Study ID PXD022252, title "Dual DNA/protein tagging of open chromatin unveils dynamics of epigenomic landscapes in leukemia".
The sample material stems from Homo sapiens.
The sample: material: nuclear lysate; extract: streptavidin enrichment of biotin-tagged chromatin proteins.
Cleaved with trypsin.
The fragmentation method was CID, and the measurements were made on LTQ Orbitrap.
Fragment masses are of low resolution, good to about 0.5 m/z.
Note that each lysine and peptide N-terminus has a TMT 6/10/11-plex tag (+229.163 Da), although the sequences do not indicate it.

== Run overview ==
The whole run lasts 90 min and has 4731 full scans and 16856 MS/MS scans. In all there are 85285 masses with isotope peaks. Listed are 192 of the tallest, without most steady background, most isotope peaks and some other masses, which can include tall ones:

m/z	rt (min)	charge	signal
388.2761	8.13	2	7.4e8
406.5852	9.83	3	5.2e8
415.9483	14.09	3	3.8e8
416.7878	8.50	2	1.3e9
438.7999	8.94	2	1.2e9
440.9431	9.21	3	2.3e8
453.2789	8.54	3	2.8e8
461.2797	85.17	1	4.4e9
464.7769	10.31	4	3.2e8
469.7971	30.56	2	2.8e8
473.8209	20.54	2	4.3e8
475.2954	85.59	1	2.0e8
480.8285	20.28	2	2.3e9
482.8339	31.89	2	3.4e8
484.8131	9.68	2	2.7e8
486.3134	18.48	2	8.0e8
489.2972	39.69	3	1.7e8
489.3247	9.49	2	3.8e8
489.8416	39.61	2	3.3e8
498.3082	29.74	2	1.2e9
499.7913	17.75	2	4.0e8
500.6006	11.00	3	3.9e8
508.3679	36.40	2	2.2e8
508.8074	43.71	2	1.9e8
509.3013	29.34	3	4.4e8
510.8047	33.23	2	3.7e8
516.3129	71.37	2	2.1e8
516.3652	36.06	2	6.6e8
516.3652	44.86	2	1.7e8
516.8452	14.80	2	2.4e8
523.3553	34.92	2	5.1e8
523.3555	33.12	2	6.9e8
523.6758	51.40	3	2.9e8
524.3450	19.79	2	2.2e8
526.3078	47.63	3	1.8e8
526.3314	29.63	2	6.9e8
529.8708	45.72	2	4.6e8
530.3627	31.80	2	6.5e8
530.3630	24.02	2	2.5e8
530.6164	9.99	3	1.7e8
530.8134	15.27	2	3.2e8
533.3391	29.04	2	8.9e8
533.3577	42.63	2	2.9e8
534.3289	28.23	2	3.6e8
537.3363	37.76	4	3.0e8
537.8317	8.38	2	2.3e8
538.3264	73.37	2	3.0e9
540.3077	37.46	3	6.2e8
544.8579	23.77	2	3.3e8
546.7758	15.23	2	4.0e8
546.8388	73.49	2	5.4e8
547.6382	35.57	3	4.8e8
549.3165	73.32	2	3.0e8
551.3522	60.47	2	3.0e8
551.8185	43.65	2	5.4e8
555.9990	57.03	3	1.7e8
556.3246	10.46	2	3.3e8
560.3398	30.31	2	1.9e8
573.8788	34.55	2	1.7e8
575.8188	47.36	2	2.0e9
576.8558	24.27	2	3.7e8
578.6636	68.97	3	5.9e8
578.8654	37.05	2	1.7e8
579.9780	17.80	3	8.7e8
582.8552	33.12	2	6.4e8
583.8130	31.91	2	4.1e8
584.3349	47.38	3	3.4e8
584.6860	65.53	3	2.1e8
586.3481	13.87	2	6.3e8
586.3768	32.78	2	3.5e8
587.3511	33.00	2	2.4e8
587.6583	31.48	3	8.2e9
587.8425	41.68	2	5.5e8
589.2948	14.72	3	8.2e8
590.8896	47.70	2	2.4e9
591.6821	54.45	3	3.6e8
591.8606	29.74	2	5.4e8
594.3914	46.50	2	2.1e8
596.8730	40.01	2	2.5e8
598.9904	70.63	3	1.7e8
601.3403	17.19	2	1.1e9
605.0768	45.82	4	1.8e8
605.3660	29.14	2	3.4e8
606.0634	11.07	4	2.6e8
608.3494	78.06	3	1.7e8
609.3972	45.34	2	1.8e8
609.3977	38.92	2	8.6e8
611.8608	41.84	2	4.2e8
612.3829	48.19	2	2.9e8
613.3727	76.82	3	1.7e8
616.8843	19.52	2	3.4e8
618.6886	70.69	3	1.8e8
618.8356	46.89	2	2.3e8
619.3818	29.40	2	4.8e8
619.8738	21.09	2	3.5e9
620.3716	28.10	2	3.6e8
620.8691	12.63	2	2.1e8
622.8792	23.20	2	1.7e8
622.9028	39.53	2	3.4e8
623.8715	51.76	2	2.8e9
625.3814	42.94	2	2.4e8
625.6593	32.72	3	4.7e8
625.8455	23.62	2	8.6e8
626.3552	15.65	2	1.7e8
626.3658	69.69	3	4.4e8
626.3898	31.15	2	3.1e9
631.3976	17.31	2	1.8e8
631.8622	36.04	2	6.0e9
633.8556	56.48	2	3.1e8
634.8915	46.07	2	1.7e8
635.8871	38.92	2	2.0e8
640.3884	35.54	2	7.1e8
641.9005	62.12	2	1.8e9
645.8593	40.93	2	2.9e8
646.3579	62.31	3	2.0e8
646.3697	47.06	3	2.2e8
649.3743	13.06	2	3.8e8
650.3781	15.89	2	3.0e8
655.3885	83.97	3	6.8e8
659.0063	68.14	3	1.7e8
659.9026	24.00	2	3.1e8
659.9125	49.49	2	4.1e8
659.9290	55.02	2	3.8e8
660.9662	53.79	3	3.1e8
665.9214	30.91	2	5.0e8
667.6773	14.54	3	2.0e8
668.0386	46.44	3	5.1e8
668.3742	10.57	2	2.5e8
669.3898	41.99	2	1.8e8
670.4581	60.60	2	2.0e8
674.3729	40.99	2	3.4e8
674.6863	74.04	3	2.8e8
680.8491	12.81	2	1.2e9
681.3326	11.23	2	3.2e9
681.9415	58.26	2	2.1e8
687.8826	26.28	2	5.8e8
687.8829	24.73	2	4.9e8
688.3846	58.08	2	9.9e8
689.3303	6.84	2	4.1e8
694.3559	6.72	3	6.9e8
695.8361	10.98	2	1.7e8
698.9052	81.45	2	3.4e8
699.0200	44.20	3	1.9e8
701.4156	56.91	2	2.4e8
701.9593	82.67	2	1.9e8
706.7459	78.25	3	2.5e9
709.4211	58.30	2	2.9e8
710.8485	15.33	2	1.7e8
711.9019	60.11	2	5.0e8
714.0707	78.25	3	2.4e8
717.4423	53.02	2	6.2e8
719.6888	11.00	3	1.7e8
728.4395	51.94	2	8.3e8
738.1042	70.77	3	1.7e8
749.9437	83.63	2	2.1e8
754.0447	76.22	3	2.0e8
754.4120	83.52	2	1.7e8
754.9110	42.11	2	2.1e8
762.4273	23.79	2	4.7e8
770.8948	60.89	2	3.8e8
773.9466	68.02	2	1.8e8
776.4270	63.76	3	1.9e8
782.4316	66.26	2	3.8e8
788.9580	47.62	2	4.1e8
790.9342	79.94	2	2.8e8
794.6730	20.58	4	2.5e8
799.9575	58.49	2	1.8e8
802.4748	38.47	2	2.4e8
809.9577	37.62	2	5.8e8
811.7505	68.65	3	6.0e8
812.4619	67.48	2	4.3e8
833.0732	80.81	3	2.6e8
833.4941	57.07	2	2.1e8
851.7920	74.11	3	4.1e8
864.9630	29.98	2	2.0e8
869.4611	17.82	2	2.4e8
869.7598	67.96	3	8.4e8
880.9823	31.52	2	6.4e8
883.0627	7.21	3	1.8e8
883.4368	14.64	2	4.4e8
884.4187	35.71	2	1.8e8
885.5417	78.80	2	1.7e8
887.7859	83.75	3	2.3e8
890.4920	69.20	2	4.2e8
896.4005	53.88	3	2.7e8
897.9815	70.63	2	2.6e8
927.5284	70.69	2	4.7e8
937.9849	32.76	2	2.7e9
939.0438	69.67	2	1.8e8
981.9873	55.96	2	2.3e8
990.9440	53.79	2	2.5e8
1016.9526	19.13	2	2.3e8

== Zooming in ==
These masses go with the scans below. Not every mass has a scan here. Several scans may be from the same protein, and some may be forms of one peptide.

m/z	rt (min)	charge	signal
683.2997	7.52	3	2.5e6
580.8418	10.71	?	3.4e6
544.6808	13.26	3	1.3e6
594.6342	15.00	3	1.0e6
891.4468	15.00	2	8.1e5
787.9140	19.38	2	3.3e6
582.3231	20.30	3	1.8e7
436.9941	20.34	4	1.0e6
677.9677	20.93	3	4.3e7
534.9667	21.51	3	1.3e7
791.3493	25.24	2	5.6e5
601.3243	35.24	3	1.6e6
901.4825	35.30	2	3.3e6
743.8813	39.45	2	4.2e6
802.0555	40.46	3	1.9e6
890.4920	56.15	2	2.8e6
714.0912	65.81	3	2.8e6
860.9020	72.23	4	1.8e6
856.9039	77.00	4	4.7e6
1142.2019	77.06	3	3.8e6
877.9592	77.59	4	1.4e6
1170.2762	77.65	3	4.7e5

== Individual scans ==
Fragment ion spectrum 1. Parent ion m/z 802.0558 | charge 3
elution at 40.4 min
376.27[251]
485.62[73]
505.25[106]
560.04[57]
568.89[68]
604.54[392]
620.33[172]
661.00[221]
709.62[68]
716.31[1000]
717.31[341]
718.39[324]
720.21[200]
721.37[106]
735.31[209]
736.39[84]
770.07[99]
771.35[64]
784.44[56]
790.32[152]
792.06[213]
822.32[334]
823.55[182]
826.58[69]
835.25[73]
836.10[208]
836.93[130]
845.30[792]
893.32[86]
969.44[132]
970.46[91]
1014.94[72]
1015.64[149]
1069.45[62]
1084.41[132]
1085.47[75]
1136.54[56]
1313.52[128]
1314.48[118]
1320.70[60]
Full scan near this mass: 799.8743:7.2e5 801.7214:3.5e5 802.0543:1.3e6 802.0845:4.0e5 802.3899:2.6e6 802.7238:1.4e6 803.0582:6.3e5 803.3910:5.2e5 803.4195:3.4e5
Peak annotations: y1 (376.27); y2 (505.25); b8^2+ (568.89); b9^2+ (604.54); y3 (620.33); b10^2+ (661.00); b4 (716.31); b4 isotope (717.31); y4 (735.31); y4 isotope (736.39); b12^2+ (792.06); y5 (822.32); b13-18^2+ (826.58); b13^2+ (835.25); y13^2+ (845.30); b6-17 or b14^2+ (893.32); y6 (969.44); y6 isotope (970.46); b16^2+ (1014.94); y7 (1084.41); y7 isotope (1085.47); b8 (1136.54); b10 (1320.70)
First choice: NDQEPPPEALDFSDDEK (almost certain)
From: H/ACA ribonucleoprotein complex non-core subunit NAF1 (NAF1, Q96HR8)

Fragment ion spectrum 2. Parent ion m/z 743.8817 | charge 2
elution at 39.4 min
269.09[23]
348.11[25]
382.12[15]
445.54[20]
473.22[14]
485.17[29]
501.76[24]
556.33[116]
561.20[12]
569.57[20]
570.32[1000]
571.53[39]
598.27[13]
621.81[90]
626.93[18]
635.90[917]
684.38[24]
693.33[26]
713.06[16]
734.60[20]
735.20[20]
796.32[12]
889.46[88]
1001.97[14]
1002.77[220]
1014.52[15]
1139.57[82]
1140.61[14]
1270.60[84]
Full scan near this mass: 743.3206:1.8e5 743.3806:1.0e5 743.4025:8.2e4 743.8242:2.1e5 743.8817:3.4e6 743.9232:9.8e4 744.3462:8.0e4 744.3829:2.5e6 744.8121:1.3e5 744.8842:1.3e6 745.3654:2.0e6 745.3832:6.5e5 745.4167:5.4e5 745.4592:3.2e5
Peak annotations: y3 (348.11); b2 (473.22); y4 (485.17); b8^2+ (570.32); b9^2+ (635.90); b10^2+ (684.38); b4 (693.33); b6 (889.46); b8 (1139.57); b8 isotope (1140.61); b9 (1270.60)
First choice: NEYGPVLHMPT (almost certain)
From: Pleiotropic regulator 1 (PLRG1, O43660)

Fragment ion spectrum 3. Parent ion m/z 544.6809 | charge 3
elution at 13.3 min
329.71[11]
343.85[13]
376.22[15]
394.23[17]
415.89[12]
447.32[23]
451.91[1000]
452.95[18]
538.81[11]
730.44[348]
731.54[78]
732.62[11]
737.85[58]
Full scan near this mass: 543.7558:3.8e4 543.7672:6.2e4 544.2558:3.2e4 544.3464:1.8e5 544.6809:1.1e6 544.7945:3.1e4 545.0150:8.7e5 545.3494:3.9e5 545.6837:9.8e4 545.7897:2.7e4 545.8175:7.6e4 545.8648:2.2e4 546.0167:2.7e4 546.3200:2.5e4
Peak annotations: y2 (447.32); b4^2+ (451.91); y5 (730.44); y5 isotope (731.54)
First choice: KVTDPSVAK (almost certain)
From: Protein O-GlcNAcase (OGA, O60502)

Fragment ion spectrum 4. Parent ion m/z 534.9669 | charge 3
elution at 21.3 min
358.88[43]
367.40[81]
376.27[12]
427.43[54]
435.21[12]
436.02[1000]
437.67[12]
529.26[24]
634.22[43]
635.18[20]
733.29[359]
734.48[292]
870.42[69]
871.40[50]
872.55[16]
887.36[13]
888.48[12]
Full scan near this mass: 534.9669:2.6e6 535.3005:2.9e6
Peak annotations: y4^2+ (358.88); b4^2+ (367.40); y6^2+ (436.02); prec-18^3+ (529.26); b3 (634.22); b3 isotope (635.18); b4 (733.29); y6 (870.42); b6 (887.36)
First choice: EQFVPGPNEK (almost certain)
From: Protein O-GlcNAcase (OGA, O60502)

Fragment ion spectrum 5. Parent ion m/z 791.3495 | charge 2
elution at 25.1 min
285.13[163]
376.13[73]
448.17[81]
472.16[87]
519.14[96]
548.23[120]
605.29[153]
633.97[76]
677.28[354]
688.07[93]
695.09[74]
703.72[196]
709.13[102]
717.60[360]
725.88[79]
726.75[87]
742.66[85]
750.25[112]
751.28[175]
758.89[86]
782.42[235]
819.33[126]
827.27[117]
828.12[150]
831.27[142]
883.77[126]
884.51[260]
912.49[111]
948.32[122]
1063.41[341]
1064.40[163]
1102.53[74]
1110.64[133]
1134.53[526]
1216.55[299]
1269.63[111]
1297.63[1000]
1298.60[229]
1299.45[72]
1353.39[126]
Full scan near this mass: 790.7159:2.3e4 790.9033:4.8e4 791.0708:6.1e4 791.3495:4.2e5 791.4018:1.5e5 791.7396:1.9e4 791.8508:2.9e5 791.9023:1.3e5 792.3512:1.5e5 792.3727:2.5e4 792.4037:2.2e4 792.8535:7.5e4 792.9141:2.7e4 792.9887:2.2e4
Peak annotations: y2 (285.13); y3 (448.17); b2 (472.16); y4 (519.14); prec-18^2+ (782.42); b5 (819.33); b6 (948.32); b7 (1063.41); b7 isotope (1064.40); y9 (1110.64); b8 (1134.53); a9 (1269.63); b9 (1297.63); b9 isotope (1298.60)
First choice: LESEMEDAYHE (almost certain)
From: Splicing factor, proline- and glutamine-rich (SFPQ, P23246)

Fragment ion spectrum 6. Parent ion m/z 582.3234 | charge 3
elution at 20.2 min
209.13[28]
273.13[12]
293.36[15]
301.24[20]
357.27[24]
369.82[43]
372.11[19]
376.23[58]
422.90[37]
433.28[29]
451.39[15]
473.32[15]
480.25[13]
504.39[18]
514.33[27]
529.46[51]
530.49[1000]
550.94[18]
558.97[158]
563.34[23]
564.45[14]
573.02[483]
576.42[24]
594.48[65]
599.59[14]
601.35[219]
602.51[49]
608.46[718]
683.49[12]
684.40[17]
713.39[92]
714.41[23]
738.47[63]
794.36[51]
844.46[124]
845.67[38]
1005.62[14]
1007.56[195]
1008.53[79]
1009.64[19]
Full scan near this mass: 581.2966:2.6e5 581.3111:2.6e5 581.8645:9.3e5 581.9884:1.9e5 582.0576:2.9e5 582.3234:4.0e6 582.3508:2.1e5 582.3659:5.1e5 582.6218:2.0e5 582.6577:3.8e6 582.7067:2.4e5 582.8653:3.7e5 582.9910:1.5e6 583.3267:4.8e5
Peak annotations: b5^2+ (357.27); y5^2+ (369.82); y1 (376.23); b6^2+ (422.90); y2 (433.28); b3 (514.33); y3 (530.49); b8^2+ (573.02); prec-18^3+ (576.42); y4 (601.35); y4 isotope (602.51); b9^2+ (608.46); b5 (713.39); b5 isotope (714.41); y5 (738.47); b6 (844.46); b7 (1007.56); b7 isotope (1008.53)
First choice: GNIAQMYHAPGK (almost certain)
From: Periodic tryptophan protein 2 homolog (PWP2, Q15269)

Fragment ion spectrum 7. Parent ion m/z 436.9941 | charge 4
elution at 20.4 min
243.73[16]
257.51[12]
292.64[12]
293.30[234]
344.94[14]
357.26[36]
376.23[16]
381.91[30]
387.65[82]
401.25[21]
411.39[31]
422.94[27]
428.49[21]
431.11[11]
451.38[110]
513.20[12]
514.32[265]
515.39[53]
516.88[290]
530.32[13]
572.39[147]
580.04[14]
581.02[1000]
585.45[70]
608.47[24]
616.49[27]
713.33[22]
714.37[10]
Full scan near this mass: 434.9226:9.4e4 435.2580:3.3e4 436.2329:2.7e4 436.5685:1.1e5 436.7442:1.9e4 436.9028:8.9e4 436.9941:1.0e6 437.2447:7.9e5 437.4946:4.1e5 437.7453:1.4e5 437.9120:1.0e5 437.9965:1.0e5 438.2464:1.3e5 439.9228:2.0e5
Same neutral mass as scan 6, at another charge and at about the same time. The peaks in common include that scan's b3, b5, b6^2+ and b9^2+.
Peak annotations: b4^2+ (293.30); y8^3+ (387.65); b2 (401.25); b6^2+ (422.94); y6^2+ (451.38); b3 (514.32); b3 isotope (515.39); y7^2+ (516.88); y8^2+ (581.02); b4 (585.45); b9^2+ (608.47); y9^2+ (616.49); b5 (713.33); b5 isotope (714.37)
First choice: GNIAQMYHAPGK (almost certain)
From: Periodic tryptophan protein 2 homolog (PWP2, Q15269)

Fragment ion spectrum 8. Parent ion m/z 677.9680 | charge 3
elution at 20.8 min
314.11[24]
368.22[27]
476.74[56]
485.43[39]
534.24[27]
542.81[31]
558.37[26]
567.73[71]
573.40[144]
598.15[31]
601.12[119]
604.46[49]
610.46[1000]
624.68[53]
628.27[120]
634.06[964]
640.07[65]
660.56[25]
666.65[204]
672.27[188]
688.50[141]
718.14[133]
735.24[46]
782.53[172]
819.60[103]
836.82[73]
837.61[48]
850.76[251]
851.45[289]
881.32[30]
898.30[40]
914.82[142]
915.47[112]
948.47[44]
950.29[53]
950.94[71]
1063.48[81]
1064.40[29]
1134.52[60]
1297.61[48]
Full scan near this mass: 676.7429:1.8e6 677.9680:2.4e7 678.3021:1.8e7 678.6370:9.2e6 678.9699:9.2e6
Against scan 5, the neutral mass is about 450.20 Da heavier. The peaks in common include scan 5's b5, b6, b7, b8 and b9. Shifted by that mass: that scan's y2 to 735.24 (y6 here), y3 to 898.30 (y7 here).
Peak annotations: y3-18 (314.11); y6^2+ (368.22); y8^2+ (485.43); y9^2+ (542.81); b13^3+ (610.46); b14^3+ (634.06); prec-18^3+ (672.27); b4 (688.50); b10^2+ (718.14); y6 (735.24); b11^2+ (782.53); b5 (819.60); b12^2+ (850.76); y7 (898.30); b13^2+ (914.82); b6 (948.47); b7 (1063.48); b7 isotope (1064.40); b8 (1134.52); b9 (1297.61)
First choice: LESEMEDAYHEHQAN (almost certain)
From: Splicing factor, proline- and glutamine-rich (SFPQ, P23246)

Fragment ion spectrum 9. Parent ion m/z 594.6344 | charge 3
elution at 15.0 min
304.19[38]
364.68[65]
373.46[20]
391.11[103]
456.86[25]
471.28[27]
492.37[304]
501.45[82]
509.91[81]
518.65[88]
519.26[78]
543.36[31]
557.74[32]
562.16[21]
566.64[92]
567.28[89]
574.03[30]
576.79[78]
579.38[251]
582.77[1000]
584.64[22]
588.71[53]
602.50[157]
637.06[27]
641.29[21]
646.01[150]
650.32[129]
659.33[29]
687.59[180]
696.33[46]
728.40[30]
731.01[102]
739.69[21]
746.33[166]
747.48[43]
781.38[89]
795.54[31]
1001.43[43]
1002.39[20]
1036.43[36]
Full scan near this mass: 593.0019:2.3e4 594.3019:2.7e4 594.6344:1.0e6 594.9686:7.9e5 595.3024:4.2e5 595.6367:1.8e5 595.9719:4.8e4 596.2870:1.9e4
Peak annotations: y2 (304.19); y3 (391.11); b8-18^2+ (456.86); b3 (471.28); y4 (492.37); b9^2+ (501.45); y10-18^2+ (509.91); y10^2+ (518.65); b10^2+ (566.64); y5 (579.38); prec-18^3+ (588.71); b11^2+ (602.50); b5-18 (641.29); b12^2+ (646.01); y6 (650.32); b5 (659.33); b13-18^2+ (687.59); b13^2+ (696.33); b6-18 (728.40); b14-18^2+ (731.01); b6 (746.33); b6 isotope (747.48); y7 (781.38); b15-18^2+ (795.54); b9 (1001.43); b9 isotope (1002.39); y10 (1036.43)
First choice: AGLSTSPSAMASTSER (almost certain)
From: Probable E3 ubiquitin-protein ligase HERC1 (HERC1, Q15751)

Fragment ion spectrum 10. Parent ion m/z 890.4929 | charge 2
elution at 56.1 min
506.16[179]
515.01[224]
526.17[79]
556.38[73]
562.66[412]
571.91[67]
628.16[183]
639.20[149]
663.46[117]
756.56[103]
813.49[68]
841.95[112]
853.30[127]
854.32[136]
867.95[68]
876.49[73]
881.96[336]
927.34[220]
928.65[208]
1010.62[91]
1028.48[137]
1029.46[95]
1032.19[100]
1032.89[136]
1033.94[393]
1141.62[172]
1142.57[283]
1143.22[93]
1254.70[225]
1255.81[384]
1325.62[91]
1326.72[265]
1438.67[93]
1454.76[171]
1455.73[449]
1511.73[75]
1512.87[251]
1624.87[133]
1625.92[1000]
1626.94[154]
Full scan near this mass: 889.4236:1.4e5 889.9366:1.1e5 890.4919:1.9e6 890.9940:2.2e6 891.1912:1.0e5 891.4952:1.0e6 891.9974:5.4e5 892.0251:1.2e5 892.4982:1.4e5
Peak annotations: y5 (526.17); b4 (556.38); y6 (639.20); y8 (853.30); b7 (927.34); b8 (1028.48); b8 isotope (1029.46); b9 (1141.62); b10 (1254.70); b11 (1325.62); b12 (1454.76); b13 (1511.73); b14 (1624.87)
First choice: IGGVQQDTILAEGLH (almost certain)
From: Prohibitin-2 (PHB2, Q99623)

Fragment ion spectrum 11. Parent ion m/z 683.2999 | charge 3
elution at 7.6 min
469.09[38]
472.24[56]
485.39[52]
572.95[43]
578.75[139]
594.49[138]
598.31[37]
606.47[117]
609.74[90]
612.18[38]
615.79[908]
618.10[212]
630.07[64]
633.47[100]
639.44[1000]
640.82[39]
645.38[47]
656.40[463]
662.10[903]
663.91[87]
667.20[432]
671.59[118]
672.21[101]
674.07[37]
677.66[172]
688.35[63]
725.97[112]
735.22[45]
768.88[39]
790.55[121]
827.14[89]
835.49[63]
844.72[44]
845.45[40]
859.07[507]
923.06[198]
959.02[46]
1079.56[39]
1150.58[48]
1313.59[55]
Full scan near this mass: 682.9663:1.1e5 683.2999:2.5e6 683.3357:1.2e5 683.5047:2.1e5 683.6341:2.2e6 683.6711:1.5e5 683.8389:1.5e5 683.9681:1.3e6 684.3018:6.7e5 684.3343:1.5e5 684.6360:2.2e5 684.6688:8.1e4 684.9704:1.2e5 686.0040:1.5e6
Relative to scan 8, the neutral mass is about 16.00 Da heavier. Shared peaks include scan 8's b4, y6 and y8^2+. Shifted by that mass, divided by the ion's charge: scan 8's b5 to 835.49, b7 to 1079.56, b8 to 1150.58, b9 to 1313.59, b10^2+ to 725.97.
Peak annotations: y4 (469.09); b2 (472.24); y8^2+ (485.39); y5 (598.31); b13^3+ (615.79); b14^3+ (639.44); y11-17^2+ or y11-18^2+ (672.21); prec-18^3+ (677.66); b4 (688.35); b10^2+ (725.97); y6 (735.22); b11^2+ (790.55); b5 (835.49); b12^2+ (859.07); b13^2+ (923.06); b7 (1079.56); b8 (1150.58); b9 (1313.59)
First choice: LESEM[Oxidation]EDAYHEHQAN (almost certain)
From: Splicing factor, proline- and glutamine-rich (SFPQ, P23246)

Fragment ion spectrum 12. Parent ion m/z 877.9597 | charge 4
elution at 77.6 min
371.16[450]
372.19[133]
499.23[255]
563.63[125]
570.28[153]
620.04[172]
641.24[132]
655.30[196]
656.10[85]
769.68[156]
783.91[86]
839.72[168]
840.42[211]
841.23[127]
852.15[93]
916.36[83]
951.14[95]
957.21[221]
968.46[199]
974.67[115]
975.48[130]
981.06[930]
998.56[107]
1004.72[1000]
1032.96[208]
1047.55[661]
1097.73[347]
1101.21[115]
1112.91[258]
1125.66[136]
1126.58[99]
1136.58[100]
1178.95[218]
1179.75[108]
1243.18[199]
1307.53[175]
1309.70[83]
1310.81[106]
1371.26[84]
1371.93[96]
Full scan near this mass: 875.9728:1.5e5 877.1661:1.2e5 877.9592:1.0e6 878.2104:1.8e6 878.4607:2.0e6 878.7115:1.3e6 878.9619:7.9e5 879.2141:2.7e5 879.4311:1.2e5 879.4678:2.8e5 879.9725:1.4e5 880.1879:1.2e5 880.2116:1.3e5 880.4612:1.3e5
Peak annotations: y3 (371.16); y3 isotope (372.19); y4 (499.23); y5 (570.28); b10^2+ (620.04); y6 (641.24); b14^2+ (840.42); y14^2+ (852.15); y15^2+ (916.36); b16^2+ or a8 (968.46); b17^2+ (1032.96); b9 (1125.66); b9 isotope (1126.58); b19^2+ (1178.95); b11 (1309.70); y23^2+ (1371.26)
First choice: GPLGLTDLELAQQLQQEEYQQQQAAQPVR (highly likely)
From: Ubiquitin carboxyl-terminal hydrolase MINDY-1 (MINDY1, Q8N5J2)

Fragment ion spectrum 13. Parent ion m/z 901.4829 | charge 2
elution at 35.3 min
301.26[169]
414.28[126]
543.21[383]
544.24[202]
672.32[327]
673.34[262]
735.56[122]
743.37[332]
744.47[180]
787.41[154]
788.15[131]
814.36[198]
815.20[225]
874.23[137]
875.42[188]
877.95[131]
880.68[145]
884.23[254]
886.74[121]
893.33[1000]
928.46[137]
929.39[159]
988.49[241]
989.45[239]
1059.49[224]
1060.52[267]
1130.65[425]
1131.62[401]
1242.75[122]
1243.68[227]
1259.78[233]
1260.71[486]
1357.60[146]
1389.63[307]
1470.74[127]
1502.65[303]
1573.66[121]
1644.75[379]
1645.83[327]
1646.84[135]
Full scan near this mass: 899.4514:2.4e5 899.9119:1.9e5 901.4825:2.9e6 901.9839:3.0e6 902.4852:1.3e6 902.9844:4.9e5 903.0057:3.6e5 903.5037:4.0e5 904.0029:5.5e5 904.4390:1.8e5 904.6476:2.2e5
Peak annotations: b1 (301.26); b2 (414.28); b3 (543.21); b4 (672.32); y6 (673.34); b5 (743.37); b5 isotope (744.47); y8 (787.41); b6 (814.36); prec-17^2+ (893.33); b7 (928.46); y10 (988.49); y11 (1059.49); y12 (1130.65); b11 (1242.75); y13 (1259.78)
First choice: ALEEAANSGGLNLSAR (almost certain)
From: Leucine-rich repeat and calponin homology domain-containing protein 1 (LRCH1, Q9Y2L9)

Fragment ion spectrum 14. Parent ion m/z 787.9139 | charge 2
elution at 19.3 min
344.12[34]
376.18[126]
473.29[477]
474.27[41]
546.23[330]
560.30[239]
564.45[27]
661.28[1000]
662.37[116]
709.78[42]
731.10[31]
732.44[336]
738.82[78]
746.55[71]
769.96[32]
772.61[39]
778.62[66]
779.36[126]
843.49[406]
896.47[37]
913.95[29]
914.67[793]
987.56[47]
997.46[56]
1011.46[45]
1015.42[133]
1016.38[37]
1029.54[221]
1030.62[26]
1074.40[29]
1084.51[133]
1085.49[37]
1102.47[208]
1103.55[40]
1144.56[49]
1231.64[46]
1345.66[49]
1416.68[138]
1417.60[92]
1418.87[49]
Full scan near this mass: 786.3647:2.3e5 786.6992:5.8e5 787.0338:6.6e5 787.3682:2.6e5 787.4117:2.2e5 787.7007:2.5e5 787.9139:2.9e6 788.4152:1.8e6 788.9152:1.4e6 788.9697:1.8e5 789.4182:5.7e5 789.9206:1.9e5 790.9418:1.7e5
Peak annotations: b1 (344.12); y1 (376.18); y2 (473.29); y2 isotope (474.27); b3 (546.23); y3 (560.30); b4 (661.28); b4 isotope (662.37); b5 (732.44); y4 (746.55); y5 (843.49); y6-18 (896.47); y6 (914.67); b7-18 (997.46); y7-18 (1011.46); b7 (1015.42); b7 isotope (1016.38); y7 (1029.54); y7 isotope (1030.62); a8 (1074.40); b8-18 (1084.51); b8 (1102.47); b8 isotope (1103.55); y8 (1144.56); y9 (1231.64)
First choice: NSDDAPWSPK (almost certain)
From: Histone lysine demethylase PHF8 (PHF8, Q9UPP1)

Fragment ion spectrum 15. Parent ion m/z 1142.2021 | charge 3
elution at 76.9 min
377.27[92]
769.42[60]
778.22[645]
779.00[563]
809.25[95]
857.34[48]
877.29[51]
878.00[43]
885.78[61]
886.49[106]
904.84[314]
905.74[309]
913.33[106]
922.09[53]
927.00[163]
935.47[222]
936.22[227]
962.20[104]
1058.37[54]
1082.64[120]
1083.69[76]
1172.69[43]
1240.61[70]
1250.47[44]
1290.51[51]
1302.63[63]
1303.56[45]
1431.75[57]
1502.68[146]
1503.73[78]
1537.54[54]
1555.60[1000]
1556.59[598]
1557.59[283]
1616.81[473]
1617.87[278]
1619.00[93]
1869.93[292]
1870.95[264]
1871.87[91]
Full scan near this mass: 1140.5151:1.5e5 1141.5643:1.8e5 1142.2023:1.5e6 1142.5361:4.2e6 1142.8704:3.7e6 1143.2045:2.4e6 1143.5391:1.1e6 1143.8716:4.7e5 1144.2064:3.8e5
Peak annotations: b1 (377.27); y15^2+ (778.22); y7-18 (809.25); b16^2+ (857.34); b17^2+ (885.78); y18^2+ (904.84); b18^2+ (935.47); y19^2+ (962.20); y10 (1058.37); b10 (1082.64); b10 isotope (1083.69); y12 (1290.51); b12 (1302.63); b12 isotope (1303.56); b13 (1431.75); b14 or b30^2+ (1502.68); y15-18 (1537.54); y15 (1555.60); y15 isotope (1556.59); b15 (1616.81); b15 isotope (1617.87); b18 (1869.93); b18 isotope (1870.95)
First choice: FPPLGGGGGIGYEANPGVPPATMSGSMMGSDMR (highly likely)
From: Splicing factor, proline- and glutamine-rich (SFPQ, P23246)

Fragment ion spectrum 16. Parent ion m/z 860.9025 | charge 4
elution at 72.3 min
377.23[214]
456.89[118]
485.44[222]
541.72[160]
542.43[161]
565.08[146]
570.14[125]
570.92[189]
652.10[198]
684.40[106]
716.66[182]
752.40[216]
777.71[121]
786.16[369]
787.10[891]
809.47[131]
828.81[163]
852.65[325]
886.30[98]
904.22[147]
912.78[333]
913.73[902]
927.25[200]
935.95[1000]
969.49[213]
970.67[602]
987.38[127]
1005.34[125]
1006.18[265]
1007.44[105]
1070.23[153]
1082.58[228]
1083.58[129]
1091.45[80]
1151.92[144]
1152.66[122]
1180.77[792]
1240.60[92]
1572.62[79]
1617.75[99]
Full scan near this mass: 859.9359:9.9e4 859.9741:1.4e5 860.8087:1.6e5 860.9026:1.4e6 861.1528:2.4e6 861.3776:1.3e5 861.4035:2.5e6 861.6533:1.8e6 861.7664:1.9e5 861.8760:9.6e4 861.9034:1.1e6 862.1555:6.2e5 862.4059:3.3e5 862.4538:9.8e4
Peak annotations: b1 (377.23); b8^2+ or y8-18^2+ (456.89); b9^2+ or y9-18^2+ (485.44); y5 (565.08); b12^2+ (652.10); b4 (684.40); y15^2+ (786.16); b17^2+ (886.30); y18^2+ (912.78); b18^2+ (935.95); b9 (969.49); y9 (987.38); y20^2+ (1005.34); y21^2+ (1070.23); b10 (1082.58); b10 isotope (1083.58); y22^2+ (1151.92)
First choice: FPPLGGGGGIGYEANPGVPPATMSGSMM[Oxidation]GSDMR (about even); FPPLGGGGGIGYEANPGVPPATMSGSM[Oxidation]MGSDMR (less likely); FPPLGGGGGIGYEANPGVPPATMSGSMMGSDM[Oxidation]R (less likely); FPPLGGGGGIGYEANPGVPPATM[Oxidation]SGSMMGSDMR (less likely)
The site of the modification is ambiguous.
From: Splicing factor, proline- and glutamine-rich (SFPQ, P23246)

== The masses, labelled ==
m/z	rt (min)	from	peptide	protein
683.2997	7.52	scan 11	LESEM[Oxidation]EDAYHEHQAN	SFPQ
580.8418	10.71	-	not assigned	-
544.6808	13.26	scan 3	KVTDPSVAK	OGA
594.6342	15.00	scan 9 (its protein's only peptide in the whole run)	AGLSTSPSAMASTSER	HERC1 (rests on one peptide)
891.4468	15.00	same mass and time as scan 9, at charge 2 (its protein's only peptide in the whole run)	AGLSTSPSAMASTSER	HERC1 (rests on one peptide)
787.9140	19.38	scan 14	NSDDAPWSPK	PHF8
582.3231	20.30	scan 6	GNIAQMYHAPGK	PWP2
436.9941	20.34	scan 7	GNIAQMYHAPGK	PWP2
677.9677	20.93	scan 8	LESEMEDAYHEHQAN	SFPQ
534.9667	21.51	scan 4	EQFVPGPNEK	OGA
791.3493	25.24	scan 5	LESEMEDAYHE	SFPQ
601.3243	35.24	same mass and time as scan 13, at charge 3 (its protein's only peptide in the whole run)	ALEEAANSGGLNLSAR	LRCH1 (rests on one peptide)
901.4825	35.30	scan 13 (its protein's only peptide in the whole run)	ALEEAANSGGLNLSAR	LRCH1 (rests on one peptide)
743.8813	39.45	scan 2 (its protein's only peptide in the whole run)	NEYGPVLHMPT	PLRG1 (rests on one peptide)
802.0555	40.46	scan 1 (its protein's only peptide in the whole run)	NDQEPPPEALDFSDDEK	NAF1 (rests on one peptide)
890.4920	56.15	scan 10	IGGVQQDTILAEGLH	PHB2
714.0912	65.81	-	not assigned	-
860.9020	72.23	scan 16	FPPLGGGGGIGYEANPGVPPATMSGSMM[Oxidation]GSDMR (site uncertain)	SFPQ
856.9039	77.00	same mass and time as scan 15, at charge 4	FPPLGGGGGIGYEANPGVPPATMSGSMMGSDMR	SFPQ
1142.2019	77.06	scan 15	FPPLGGGGGIGYEANPGVPPATMSGSMMGSDMR	SFPQ
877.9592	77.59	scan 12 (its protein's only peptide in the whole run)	GPLGLTDLELAQQLQQEEYQQQQAAQPVR	MINDY1 (rests on one peptide)
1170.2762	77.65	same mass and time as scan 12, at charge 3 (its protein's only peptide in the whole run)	GPLGLTDLELAQQLQQEEYQQQQAAQPVR	MINDY1 (rests on one peptide)

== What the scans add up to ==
- Scans 3 and 4: 2 peptides of Protein O-GlcNAcase (OGA, O60502). These scans cover residues 536-545 and 850-858 of its 916 residues.
- Scans 5, 8, 11, 15 and 16: 3 peptides of Splicing factor, proline- and glutamine-rich (SFPQ, P23246). These scans cover residues 519-533 and 631-663 of its 707 residues.